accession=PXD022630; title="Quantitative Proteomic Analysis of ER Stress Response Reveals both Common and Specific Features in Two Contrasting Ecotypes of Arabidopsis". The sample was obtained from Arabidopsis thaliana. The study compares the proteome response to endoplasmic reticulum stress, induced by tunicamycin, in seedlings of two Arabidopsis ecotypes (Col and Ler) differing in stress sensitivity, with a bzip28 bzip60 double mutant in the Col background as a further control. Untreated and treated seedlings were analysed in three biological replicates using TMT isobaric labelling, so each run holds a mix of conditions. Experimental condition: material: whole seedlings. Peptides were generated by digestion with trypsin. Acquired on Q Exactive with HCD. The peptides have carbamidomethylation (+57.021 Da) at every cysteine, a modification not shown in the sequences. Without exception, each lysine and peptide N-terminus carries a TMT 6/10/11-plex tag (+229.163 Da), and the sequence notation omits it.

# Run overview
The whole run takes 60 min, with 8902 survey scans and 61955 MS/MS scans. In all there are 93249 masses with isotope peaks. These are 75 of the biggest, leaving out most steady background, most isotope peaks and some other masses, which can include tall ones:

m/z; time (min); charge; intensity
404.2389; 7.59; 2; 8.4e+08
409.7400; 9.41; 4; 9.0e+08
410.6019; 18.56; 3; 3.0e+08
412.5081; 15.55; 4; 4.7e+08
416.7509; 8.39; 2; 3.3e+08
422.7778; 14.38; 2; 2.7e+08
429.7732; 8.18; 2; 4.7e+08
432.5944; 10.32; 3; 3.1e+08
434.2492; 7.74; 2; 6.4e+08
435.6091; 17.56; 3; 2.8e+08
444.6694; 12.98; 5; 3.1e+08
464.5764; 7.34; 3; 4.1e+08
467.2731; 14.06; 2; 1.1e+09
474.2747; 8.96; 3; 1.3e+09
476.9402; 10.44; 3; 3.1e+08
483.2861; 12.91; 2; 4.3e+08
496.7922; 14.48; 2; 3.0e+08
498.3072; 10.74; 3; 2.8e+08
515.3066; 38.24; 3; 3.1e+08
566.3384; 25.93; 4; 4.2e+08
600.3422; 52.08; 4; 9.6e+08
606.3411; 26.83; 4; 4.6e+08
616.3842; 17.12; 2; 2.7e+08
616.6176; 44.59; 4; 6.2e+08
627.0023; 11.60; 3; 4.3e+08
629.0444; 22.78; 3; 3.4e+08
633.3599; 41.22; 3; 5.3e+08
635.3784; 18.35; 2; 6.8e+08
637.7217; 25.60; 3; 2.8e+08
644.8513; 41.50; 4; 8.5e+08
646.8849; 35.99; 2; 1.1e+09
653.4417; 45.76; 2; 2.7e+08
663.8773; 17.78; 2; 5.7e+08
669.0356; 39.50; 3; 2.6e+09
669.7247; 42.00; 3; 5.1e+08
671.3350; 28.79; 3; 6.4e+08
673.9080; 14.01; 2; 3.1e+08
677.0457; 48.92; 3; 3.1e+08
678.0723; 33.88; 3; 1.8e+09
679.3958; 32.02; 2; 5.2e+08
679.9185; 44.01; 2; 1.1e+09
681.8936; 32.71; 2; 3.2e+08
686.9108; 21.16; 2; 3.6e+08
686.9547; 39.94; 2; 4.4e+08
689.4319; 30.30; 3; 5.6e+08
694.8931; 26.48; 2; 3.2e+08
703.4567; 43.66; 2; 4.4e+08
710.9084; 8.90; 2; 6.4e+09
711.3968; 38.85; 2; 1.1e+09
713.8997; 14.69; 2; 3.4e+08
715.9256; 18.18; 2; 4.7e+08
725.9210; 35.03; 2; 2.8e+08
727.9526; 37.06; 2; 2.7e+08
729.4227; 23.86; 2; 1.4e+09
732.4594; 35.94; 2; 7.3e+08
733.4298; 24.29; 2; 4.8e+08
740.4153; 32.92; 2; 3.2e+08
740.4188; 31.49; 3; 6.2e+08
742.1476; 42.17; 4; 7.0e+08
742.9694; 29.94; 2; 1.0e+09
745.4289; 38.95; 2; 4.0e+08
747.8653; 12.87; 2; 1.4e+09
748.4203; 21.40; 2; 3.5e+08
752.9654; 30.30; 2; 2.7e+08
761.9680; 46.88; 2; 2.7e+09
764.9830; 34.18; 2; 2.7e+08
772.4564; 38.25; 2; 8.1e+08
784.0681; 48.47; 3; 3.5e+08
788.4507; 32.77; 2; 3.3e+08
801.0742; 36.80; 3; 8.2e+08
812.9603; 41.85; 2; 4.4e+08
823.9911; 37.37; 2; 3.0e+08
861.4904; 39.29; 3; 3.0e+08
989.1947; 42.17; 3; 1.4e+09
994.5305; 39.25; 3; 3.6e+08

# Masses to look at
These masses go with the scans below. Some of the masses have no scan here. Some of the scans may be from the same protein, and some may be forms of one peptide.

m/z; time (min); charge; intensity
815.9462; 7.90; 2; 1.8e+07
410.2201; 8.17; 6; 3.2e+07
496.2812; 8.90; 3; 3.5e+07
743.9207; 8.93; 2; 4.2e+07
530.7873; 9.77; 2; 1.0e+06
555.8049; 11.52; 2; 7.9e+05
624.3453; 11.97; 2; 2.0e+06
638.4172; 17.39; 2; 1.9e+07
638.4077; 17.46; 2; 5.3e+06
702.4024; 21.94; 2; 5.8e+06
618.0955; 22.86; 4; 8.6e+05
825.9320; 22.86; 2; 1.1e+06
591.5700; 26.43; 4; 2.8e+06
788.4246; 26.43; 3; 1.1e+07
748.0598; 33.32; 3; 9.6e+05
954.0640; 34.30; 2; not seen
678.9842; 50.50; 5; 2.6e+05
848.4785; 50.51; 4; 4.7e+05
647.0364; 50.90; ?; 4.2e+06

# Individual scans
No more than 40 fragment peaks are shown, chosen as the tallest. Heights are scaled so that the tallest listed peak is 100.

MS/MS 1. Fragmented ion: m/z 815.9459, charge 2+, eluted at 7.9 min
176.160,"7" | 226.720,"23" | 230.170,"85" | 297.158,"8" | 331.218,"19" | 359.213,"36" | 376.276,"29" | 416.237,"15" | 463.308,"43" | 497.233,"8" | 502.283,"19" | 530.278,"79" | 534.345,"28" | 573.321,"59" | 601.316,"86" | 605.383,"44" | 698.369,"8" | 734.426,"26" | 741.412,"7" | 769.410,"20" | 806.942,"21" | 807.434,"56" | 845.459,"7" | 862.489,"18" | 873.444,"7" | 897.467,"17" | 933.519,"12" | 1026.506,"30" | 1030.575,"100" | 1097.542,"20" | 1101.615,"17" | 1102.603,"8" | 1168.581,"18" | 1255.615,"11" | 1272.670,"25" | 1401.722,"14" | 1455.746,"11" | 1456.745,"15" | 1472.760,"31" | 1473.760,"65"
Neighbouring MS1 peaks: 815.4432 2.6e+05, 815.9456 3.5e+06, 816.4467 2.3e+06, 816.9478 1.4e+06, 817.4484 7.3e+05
Assigned peaks: 230.17 (tag ion) | 297.16 (int. PAQ) | 331.22 (a1) | 359.21 (b1) | 376.28 (y1) | 416.24 (b2) | 463.31 (y2) | 497.23 (int. PAQEA) | 502.28 (a3) | 530.28 (b3) | 534.35 (y3) | 573.32 (a4) | 601.32 (b4) | 605.38 (y4) | 698.37 (b5) | 734.43 (y5) | 741.41 (a6) | 769.41 (b6) | 806.94 (precursor-H2O++) | 807.43 (precursor-NH3++) | 845.46 (y6-NH3) | 862.49 (y6) | 897.47 (b7) | 933.52 (y7) | 1026.51 (b8) | 1030.58 (y8) | 1097.54 (b9) | 1101.62 (y9) | 1102.60 (y9 isotope) | 1168.58 (b10) | 1255.62 (b11) | 1272.67 (y11)
Interpretation: EGNAPAQEAASK [90%]
Source protein: Oxalate--CoA ligase (AAE3, Q9SMT7)

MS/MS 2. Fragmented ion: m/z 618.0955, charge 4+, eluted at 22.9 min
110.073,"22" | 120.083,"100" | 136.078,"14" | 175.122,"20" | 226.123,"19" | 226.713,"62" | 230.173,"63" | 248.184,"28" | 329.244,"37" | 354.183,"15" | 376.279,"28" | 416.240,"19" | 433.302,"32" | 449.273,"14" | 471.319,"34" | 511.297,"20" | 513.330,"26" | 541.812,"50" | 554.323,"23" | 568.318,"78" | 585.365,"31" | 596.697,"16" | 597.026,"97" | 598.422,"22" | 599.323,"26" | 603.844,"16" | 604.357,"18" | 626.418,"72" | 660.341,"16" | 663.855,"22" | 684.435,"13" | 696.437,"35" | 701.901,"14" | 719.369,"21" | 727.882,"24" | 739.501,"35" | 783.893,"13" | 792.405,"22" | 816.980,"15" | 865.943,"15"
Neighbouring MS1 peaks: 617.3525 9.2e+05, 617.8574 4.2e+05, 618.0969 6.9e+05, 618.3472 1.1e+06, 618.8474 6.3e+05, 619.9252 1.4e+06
Assigned peaks: 110.07 (imm(H)) | 120.08 (imm(F)) | 175.12 (y1) | 230.17 (tag ion) | 329.24 (b1) | 449.27 (y6++) | 513.33 (b3) | 541.81 (y8++) | 598.42 (a4) | 599.32 (y9++) | 626.42 (b4) | 663.86 (y10++) | 719.37 (y11-NH3++) | 727.88 (y11++) | 739.50 (b5) | 783.89 (y12-NH3++) | 792.41 (y12++) | 865.94 (y13++)
Interpretation: VPSIIFEQEDGQHGGNKR [99%]
Source protein: hypothetical protein (AT9943_LOCUS16460, A0A7G2F0D8)

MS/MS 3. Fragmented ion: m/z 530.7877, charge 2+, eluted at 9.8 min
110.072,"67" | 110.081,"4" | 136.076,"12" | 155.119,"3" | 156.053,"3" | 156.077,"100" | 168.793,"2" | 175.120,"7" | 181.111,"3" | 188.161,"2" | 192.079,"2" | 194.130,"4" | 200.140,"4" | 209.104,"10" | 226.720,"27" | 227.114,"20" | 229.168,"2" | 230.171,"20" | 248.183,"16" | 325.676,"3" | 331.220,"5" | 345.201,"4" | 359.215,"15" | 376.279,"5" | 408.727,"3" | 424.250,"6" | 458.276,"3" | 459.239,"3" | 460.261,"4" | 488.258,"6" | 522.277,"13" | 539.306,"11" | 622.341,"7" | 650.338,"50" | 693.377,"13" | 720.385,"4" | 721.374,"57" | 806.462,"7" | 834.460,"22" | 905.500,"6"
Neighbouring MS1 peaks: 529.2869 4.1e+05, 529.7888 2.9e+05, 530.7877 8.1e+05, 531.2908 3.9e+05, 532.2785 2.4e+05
Assigned peaks: 110.07 (imm(H)) | 136.08 (imm(Y)) | 156.08 (y1) | 209.10 (y2-H2O) | 227.11 (y2) | 230.17 (tag ion) | 331.22 (a1) | 359.22 (b1) | 522.28 (b2) | 622.34 (a3) | 650.34 (b3) | 693.38 (a4) | 721.37 (b4) | 806.46 (a5) | 834.46 (b5) | 905.50 (b6)
Interpretation: EYQALAH [90%]
Source protein: 3-oxoacyl-[acyl-carrier-protein] synthase II, chloroplastic (KAS2, Q9C9P4)

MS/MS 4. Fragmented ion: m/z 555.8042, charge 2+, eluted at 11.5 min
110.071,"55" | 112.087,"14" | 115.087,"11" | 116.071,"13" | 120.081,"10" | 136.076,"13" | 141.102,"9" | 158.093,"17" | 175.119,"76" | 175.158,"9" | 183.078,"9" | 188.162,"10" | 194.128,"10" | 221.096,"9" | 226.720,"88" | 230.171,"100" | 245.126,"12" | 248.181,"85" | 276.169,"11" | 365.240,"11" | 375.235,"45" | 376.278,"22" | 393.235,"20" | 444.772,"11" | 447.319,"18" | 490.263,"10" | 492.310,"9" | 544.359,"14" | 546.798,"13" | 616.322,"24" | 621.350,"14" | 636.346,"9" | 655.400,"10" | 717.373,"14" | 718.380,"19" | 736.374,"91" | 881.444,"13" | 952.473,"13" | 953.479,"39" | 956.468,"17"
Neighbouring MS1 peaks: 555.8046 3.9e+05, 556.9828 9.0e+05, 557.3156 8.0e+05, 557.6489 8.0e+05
Assigned peaks: 112.09 (imm(R-NH3)) | 136.08 (imm(Y)) | 158.09 (y1-NH3) | 175.12 (y1) | 230.17 (tag ion) | 245.13 (y2-NH3) | 365.24 (a1) | 375.24 (y3) | 393.24 (b1) | 490.26 (y4) | 492.31 (b2) | 546.80 (precursor-H2O++) | 621.35 (b3) | 718.38 (y6) | 736.37 (b4)
Interpretation: YVEDISR [85%]; else anything else [15%]
Source protein: Pre-mRNA-processing protein 40C (PRP40C, Q9LT25)

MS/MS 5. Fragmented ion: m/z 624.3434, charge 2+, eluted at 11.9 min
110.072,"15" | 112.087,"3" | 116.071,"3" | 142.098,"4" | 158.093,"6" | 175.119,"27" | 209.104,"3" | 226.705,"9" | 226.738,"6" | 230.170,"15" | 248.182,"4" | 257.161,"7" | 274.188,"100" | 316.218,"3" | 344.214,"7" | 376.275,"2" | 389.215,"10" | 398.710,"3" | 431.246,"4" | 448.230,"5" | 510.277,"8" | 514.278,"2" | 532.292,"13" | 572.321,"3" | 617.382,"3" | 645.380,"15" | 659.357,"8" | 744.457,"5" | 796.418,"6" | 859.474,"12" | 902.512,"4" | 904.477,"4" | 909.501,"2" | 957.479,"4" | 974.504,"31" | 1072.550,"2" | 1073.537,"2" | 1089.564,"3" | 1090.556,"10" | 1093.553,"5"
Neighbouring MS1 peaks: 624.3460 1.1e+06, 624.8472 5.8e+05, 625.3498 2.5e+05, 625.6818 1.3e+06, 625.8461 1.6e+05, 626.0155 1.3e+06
Assigned peaks: 112.09 (imm(R-NH3)) | 158.09 (y1-NH3) | 175.12 (y1) | 230.17 (tag ion) | 257.16 (y2-NH3) | 274.19 (y2) | 316.22 (a1) | 344.21 (b1) | 389.22 (y3) | 431.25 (b2) | 532.29 (b3) | 617.38 (a4) | 645.38 (b4) | 859.47 (b6) | 904.48 (y8) | 957.48 (b7-NH3) | 974.50 (b7)
Interpretation: NSTLVDDVR [90%]
Source protein: Serine/threonine-protein kinase STN8, chloroplastic (STN8, Q9LZV4)

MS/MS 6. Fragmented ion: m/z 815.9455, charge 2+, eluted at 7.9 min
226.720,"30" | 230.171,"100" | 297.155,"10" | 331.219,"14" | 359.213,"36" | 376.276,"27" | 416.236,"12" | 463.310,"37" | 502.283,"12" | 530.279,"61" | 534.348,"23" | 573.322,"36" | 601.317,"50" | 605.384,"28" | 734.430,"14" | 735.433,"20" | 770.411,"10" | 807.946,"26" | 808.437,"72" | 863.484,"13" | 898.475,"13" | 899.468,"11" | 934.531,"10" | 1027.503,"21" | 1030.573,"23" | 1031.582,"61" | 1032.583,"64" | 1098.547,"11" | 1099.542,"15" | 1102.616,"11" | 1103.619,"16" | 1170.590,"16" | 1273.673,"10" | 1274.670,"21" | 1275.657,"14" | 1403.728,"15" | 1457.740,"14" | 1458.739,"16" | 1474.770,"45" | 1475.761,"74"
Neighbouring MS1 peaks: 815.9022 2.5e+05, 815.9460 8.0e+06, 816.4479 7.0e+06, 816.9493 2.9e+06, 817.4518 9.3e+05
The same precursor as scan 1 and at about the same time. Shared peaks include scan 1's b3, b4, y1, y2, y3, y4, y5 and y8.
Assigned peaks: 230.17 (tag ion) | 297.16 (int. PAQ) | 331.22 (a1) | 359.21 (b1) | 376.28 (y1) | 416.24 (b2) | 463.31 (y2) | 502.28 (a3) | 530.28 (b3) | 534.35 (y3) | 573.32 (a4) | 601.32 (b4) | 605.38 (y4) | 734.43 (y5) | 1030.57 (y8)
Interpretation: EGNAPAQEAASK [90%]
Source protein: Oxalate--CoA ligase (AAE3, Q9SMT7)

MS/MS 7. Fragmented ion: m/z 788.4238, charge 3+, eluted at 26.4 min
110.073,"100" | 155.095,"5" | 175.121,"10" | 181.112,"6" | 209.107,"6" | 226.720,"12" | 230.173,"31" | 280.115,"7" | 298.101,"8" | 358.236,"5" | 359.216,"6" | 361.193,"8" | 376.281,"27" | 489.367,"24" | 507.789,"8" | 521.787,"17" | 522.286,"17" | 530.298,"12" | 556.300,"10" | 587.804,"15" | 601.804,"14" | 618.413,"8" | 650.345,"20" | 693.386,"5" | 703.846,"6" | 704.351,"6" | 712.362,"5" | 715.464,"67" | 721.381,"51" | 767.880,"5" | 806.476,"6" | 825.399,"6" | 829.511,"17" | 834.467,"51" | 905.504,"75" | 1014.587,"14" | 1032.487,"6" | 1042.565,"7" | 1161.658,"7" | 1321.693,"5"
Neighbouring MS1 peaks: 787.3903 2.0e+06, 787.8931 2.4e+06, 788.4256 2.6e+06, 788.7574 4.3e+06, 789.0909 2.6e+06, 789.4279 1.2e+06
Against scan 3, the neutral mass is about 1302.69 Da heavier. The peaks in common include scan 3's b1, b2, b3, b4, b5 and b6.
Assigned peaks: 110.07 (imm(H)) | 181.11 (int. AH-CO) | 209.11 (int. AH) | 230.17 (tag ion) | 298.10 (int. HC) | 358.24 (y4++) | 359.22 (b1) | 376.28 (y1) | 489.37 (y2) | 521.79 (b7++) | 522.29 (b2) | 601.80 (b8++) | 618.41 (y3) | 650.35 (b3) | 693.39 (a4) | 703.85 (b10++) | 704.35 (b4-NH3) | 715.46 (y4) | 721.38 (b4) | 767.88 (b11++) | 806.48 (a5) | 829.51 (y5) | 834.47 (b5) | 905.50 (b6) | 1014.59 (y7) | 1042.57 (b7) | 1161.66 (y8) | 1321.69 (y9)
Interpretation: EYQALAHCFGQNPELK [99%]
Source protein: 3-oxoacyl-[acyl-carrier-protein] synthase II, chloroplastic (KAS2, Q9C9P4)

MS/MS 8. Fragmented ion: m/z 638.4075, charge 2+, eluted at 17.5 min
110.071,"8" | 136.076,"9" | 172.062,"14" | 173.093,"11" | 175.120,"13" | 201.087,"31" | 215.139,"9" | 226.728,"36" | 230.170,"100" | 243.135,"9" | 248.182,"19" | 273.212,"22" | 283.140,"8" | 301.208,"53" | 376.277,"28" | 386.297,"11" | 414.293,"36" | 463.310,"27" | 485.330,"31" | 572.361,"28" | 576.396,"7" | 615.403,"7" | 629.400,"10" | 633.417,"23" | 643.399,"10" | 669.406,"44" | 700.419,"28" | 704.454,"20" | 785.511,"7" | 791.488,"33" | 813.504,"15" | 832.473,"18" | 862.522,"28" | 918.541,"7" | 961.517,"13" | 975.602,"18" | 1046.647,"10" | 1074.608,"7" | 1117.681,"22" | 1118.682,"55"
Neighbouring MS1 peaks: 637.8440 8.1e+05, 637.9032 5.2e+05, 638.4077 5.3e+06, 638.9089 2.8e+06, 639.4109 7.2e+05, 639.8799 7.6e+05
Assigned peaks: 230.17 (tag ion) | 273.21 (a1) | 301.21 (b1) | 376.28 (y1) | 386.30 (a2) | 414.29 (b2) | 463.31 (y2) | 485.33 (b3) | 572.36 (b4) | 576.40 (y3) | 615.40 (y4-H2O) | 629.40 (precursor-H2O++) | 633.42 (y4) | 643.40 (b5) | 700.42 (b6) | 704.45 (y5) | 785.51 (a7) | 791.49 (y6) | 813.50 (b7) | 862.52 (y7) | 975.60 (y8)
Interpretation: ALASAGISK [90%]
Source protein: 3-oxoacyl-[acyl-carrier-protein] synthase II, chloroplastic (KAS2, Q9C9P4)

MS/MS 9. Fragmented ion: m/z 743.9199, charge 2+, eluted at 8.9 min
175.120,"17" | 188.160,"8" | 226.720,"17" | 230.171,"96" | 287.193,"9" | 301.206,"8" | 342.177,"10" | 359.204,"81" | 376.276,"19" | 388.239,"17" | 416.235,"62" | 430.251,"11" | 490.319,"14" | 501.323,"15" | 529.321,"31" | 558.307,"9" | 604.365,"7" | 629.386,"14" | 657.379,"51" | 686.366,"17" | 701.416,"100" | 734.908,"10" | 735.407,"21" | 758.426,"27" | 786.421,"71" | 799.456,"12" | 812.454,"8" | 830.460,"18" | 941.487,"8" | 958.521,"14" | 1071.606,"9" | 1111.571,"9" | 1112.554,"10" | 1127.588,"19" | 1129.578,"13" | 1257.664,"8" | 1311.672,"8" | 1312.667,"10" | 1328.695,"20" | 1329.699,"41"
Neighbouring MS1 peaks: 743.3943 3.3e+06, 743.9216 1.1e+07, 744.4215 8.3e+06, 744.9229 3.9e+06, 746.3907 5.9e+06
Assigned peaks: 230.17 (tag ion) | 287.19 (b1) | 376.28 (y1) | 388.24 (a2) | 416.24 (b2) | 490.32 (y2) | 501.32 (a3) | 529.32 (b3) | 604.37 (y3) | 629.39 (a4) | 657.38 (b4) | 701.42 (y4) | 734.91 (precursor-H2O++) | 735.41 (precursor-NH3++) | 758.43 (a5) | 786.42 (b5) | 812.45 (y5-H2O) | 830.46 (y5) | 941.49 (y6-NH3) | 958.52 (y6) | 1071.61 (y7) | 1111.57 (b8)
Interpretation: GEIQEPNNK [90%]
Source protein: Oxalate--CoA ligase (AAE3, Q9SMT7)

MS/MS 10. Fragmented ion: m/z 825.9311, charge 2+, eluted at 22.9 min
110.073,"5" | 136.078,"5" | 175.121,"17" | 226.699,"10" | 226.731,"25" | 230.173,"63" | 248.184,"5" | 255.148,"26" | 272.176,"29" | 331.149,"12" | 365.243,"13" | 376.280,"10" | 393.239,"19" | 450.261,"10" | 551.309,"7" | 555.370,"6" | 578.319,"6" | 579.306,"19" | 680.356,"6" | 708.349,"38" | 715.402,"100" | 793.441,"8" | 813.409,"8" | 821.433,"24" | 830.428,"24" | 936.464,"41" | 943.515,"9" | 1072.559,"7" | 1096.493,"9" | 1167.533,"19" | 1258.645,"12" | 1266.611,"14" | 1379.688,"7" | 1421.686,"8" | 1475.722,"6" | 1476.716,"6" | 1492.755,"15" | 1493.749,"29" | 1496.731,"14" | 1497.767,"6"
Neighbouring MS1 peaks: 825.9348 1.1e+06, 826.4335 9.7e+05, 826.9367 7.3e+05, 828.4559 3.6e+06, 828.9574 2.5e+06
Assigned peaks: 136.08 (imm(Y)) | 175.12 (y1) | 230.17 (tag ion) | 255.15 (y2-NH3) | 272.18 (y2) | 331.15 (int. CAV) | 365.24 (a1) | 393.24 (b1) | 450.26 (b2) | 551.31 (a3) | 555.37 (y5) | 579.31 (b3) | 680.36 (a4) | 708.35 (b4) | 715.40 (y6) | 793.44 (a5) | 813.41 (y7-NH3) | 821.43 (b5) | 830.43 (y7) | 936.46 (b6) | 943.52 (y8) | 1072.56 (y9) | 1096.49 (b7) | 1167.53 (b8) | 1266.61 (b9) | 1379.69 (b10)
Interpretation: YGEEIN(+0.98)CAVIPR [99%]
Source protein: Oxalate--CoA ligase (AAE3, Q9SMT7)

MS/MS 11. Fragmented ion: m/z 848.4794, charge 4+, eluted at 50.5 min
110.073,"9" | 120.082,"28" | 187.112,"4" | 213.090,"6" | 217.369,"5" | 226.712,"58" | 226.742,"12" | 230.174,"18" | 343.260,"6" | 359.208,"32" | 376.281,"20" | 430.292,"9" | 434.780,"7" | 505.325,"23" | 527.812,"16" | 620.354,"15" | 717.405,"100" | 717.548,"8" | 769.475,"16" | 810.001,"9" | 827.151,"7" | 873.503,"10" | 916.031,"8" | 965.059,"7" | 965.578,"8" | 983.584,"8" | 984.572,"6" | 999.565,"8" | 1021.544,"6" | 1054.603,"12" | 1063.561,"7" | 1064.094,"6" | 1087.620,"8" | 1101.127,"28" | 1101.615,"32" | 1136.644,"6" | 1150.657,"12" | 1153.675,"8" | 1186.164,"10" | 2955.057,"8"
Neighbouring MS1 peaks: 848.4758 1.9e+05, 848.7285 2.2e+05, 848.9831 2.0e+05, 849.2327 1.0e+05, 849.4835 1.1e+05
Assigned peaks: 110.07 (imm(H)) | 120.08 (imm(F)) | 187.11 (int. VS) | 213.09 (int. PD) | 230.17 (tag ion) | 343.26 (b1) | 359.21 (y4++) | 376.28 (y1) | 430.29 (b2) | 505.33 (y2) | 620.35 (y3) | 717.41 (y4) | 769.48 (b5) | 873.50 (y6) | 965.06 (b16++) | 965.58 (b7-H2O) | 983.58 (b7) | 984.57 (b7 isotope) | 999.57 (b17-H2O++) | 1054.60 (b8) | 1064.09 (b18-NH3++) | 1101.13 (b19++) | 1101.62 (b19++ isotope) | 1150.66 (b20++) | 1153.68 (b9) | 1186.16 (b21++)
Interpretation: ISPIEVDAVLLTHPDVSQGVAFGVPDEK [99%]
Source protein: Oxalate--CoA ligase (AAE3, Q9SMT7)

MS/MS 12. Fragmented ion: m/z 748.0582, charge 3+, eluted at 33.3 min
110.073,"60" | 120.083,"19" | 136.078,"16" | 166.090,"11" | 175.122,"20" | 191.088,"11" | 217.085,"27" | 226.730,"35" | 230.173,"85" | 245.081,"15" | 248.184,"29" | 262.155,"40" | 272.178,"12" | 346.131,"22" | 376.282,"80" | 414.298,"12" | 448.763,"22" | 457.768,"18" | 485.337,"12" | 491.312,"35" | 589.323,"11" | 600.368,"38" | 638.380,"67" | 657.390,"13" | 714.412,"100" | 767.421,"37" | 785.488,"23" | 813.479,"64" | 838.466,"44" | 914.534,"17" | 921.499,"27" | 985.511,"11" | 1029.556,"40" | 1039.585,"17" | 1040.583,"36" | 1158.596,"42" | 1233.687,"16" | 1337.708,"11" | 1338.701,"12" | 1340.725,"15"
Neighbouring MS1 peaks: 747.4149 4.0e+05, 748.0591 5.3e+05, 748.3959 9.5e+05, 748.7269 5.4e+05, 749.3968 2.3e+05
Assigned peaks: 120.08 (imm(F)) | 217.09 (int. TD) | 230.17 (tag ion) | 245.08 (int. DE) | 346.13 (int. TDE) | 376.28 (y1) | 414.30 (b2) | 485.34 (b3) | 491.31 (y2) | 600.37 (b4) | 638.38 (y3) | 657.39 (b5) | 714.41 (b6) | 767.42 (y4) | 785.49 (a7) | 813.48 (b7) | 838.47 (y5) | 914.53 (b8) | 921.50 (y6-CH4SO) | 985.51 (y6) | 1029.56 (b9) | 1158.60 (b10) | 1340.73 (b12-CH4SO)
Interpretation: ALADGGVTDEVM(+15.99)AEFDK [99%]
Source protein: 3-oxoacyl-[acyl-carrier-protein] synthase II, chloroplastic (KAS2, Q9C9P4)

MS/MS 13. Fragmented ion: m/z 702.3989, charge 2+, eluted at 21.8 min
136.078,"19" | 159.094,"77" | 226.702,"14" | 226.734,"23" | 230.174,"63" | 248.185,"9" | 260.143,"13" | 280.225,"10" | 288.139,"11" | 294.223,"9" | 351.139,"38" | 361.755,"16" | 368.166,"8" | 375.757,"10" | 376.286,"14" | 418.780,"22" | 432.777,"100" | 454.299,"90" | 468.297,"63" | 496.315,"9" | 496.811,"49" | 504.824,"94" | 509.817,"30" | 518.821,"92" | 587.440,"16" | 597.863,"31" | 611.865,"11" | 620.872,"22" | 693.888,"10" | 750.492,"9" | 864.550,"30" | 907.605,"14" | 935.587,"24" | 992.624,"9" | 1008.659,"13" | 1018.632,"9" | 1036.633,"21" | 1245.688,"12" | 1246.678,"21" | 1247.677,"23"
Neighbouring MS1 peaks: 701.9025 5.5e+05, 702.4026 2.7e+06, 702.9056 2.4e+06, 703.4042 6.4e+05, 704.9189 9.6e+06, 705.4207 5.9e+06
Assigned peaks: 136.08 (imm(Y)) | 159.09 (imm(W)) | 230.17 (tag ion) | 368.17 (y2) | 468.30 (b4++) | 509.82 (b5-H2O++) | 518.82 (b5++) | 587.44 (b1) | 611.87 (b6++) | 693.89 (precursor-NH3++) | 750.49 (b2) | 864.55 (b3) | 935.59 (b4) | 1018.63 (b5-H2O) | 1036.63 (b5)
Interpretation: KYNATWY [99%]
Source protein: Oxalate--CoA ligase (AAE3, Q9SMT7)

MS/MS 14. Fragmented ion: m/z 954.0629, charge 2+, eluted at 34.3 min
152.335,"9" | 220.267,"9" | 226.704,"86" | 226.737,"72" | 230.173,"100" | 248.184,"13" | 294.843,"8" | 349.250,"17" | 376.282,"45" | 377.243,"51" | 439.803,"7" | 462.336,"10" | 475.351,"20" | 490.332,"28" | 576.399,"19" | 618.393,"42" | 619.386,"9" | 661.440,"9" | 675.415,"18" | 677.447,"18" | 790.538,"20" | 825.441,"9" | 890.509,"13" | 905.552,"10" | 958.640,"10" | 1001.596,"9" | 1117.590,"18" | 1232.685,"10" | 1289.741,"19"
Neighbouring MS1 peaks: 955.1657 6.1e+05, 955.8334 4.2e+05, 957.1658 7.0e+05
Assigned peaks: 230.17 (tag ion) | 349.25 (a1) | 376.28 (y1) | 377.24 (b1) | 462.34 (a2) | 475.35 (y2) | 490.33 (b2) | 576.40 (y3) | 618.39 (b3) | 619.39 (b3 isotope) | 675.42 (b4) | 677.45 (y4) | 790.54 (y5) | 905.55 (y6) | 1117.59 (b8) | 1289.74 (y10)
Interpretation: FLQGPETDLTTVK [99%]
Source protein: Phototropin-1 (PHOT1, O48963)

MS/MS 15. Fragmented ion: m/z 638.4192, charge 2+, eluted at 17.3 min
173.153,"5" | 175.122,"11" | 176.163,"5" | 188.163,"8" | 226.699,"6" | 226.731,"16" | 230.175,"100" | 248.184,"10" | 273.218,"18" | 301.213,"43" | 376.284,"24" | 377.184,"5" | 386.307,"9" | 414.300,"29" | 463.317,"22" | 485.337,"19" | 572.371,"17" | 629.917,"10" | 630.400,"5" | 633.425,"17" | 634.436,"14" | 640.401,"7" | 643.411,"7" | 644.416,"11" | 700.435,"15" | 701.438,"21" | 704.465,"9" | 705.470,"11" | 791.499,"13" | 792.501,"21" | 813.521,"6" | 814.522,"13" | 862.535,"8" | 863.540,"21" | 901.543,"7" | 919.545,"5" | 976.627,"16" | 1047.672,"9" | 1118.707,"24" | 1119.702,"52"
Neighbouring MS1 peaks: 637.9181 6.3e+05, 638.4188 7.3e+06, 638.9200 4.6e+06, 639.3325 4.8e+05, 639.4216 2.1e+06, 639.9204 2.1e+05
The same precursor as scan 8 and at about the same time. Shared peaks include scan 8's b6, b7, y1, y2, y4, y5, y6 and y7.
Assigned peaks: 230.18 (tag ion) | 273.22 (a1) | 301.21 (b1) | 376.28 (y1) | 386.31 (a2) | 414.30 (b2) | 463.32 (y2) | 485.34 (b3) | 572.37 (b4) | 633.43 (y4) | 634.44 (y4 isotope) | 643.41 (b5) | 700.44 (b6) | 704.47 (y5) | 791.50 (y6) | 813.52 (b7) | 862.54 (y7)
Interpretation: ALASAGISK [99%]
Source protein: 3-oxoacyl-[acyl-carrier-protein] synthase II, chloroplastic (KAS2, Q9C9P4)

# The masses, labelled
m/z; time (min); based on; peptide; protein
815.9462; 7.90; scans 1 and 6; EGNAPAQEAASK; AAE3
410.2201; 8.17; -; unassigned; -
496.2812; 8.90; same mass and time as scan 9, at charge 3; GEIQEPNNK; AAE3
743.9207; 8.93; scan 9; GEIQEPNNK; AAE3
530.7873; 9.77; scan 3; EYQALAH; KAS2
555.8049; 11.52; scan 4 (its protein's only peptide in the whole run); YVEDISR; PRP40C (rests on one peptide)
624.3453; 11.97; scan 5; NSTLVDDVR; STN8
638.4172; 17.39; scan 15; ALASAGISK; KAS2
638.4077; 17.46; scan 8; ALASAGISK; KAS2
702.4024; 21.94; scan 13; KYNATWY; AAE3
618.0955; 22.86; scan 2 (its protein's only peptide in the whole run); VPSIIFEQEDGQHGGNKR; hypothetical protein (A0A7G2F0D8) (rests on one peptide)
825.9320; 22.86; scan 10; YGEEIN(+0.98)CAVIPR; AAE3
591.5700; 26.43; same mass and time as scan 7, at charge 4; EYQALAHCFGQNPELK; KAS2
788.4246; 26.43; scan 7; EYQALAHCFGQNPELK; KAS2
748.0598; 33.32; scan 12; ALADGGVTDEVM(+15.99)AEFDK; KAS2
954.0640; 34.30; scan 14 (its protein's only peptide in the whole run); FLQGPETDLTTVK; PHOT1 (rests on one peptide)
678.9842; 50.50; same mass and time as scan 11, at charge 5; ISPIEVDAVLLTHPDVSQGVAFGVPDEK; AAE3
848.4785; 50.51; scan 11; ISPIEVDAVLLTHPDVSQGVAFGVPDEK; AAE3
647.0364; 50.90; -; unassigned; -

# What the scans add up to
- Scans 1, 6, 9, 10, 11 and 13: 5 peptides of Oxalate--CoA ligase (AAE3, Q9SMT7). These scans cover residues 112-123, 251-257, 352-360 and 421-460 of its 514 residues.
- Scans 3, 7, 8, 12 and 15: 4 peptides of 3-oxoacyl-[acyl-carrier-protein] synthase II, chloroplastic (KAS2, Q9C9P4). These scans cover residues 211-227, 415-423 and 443-458 of its 541 residues.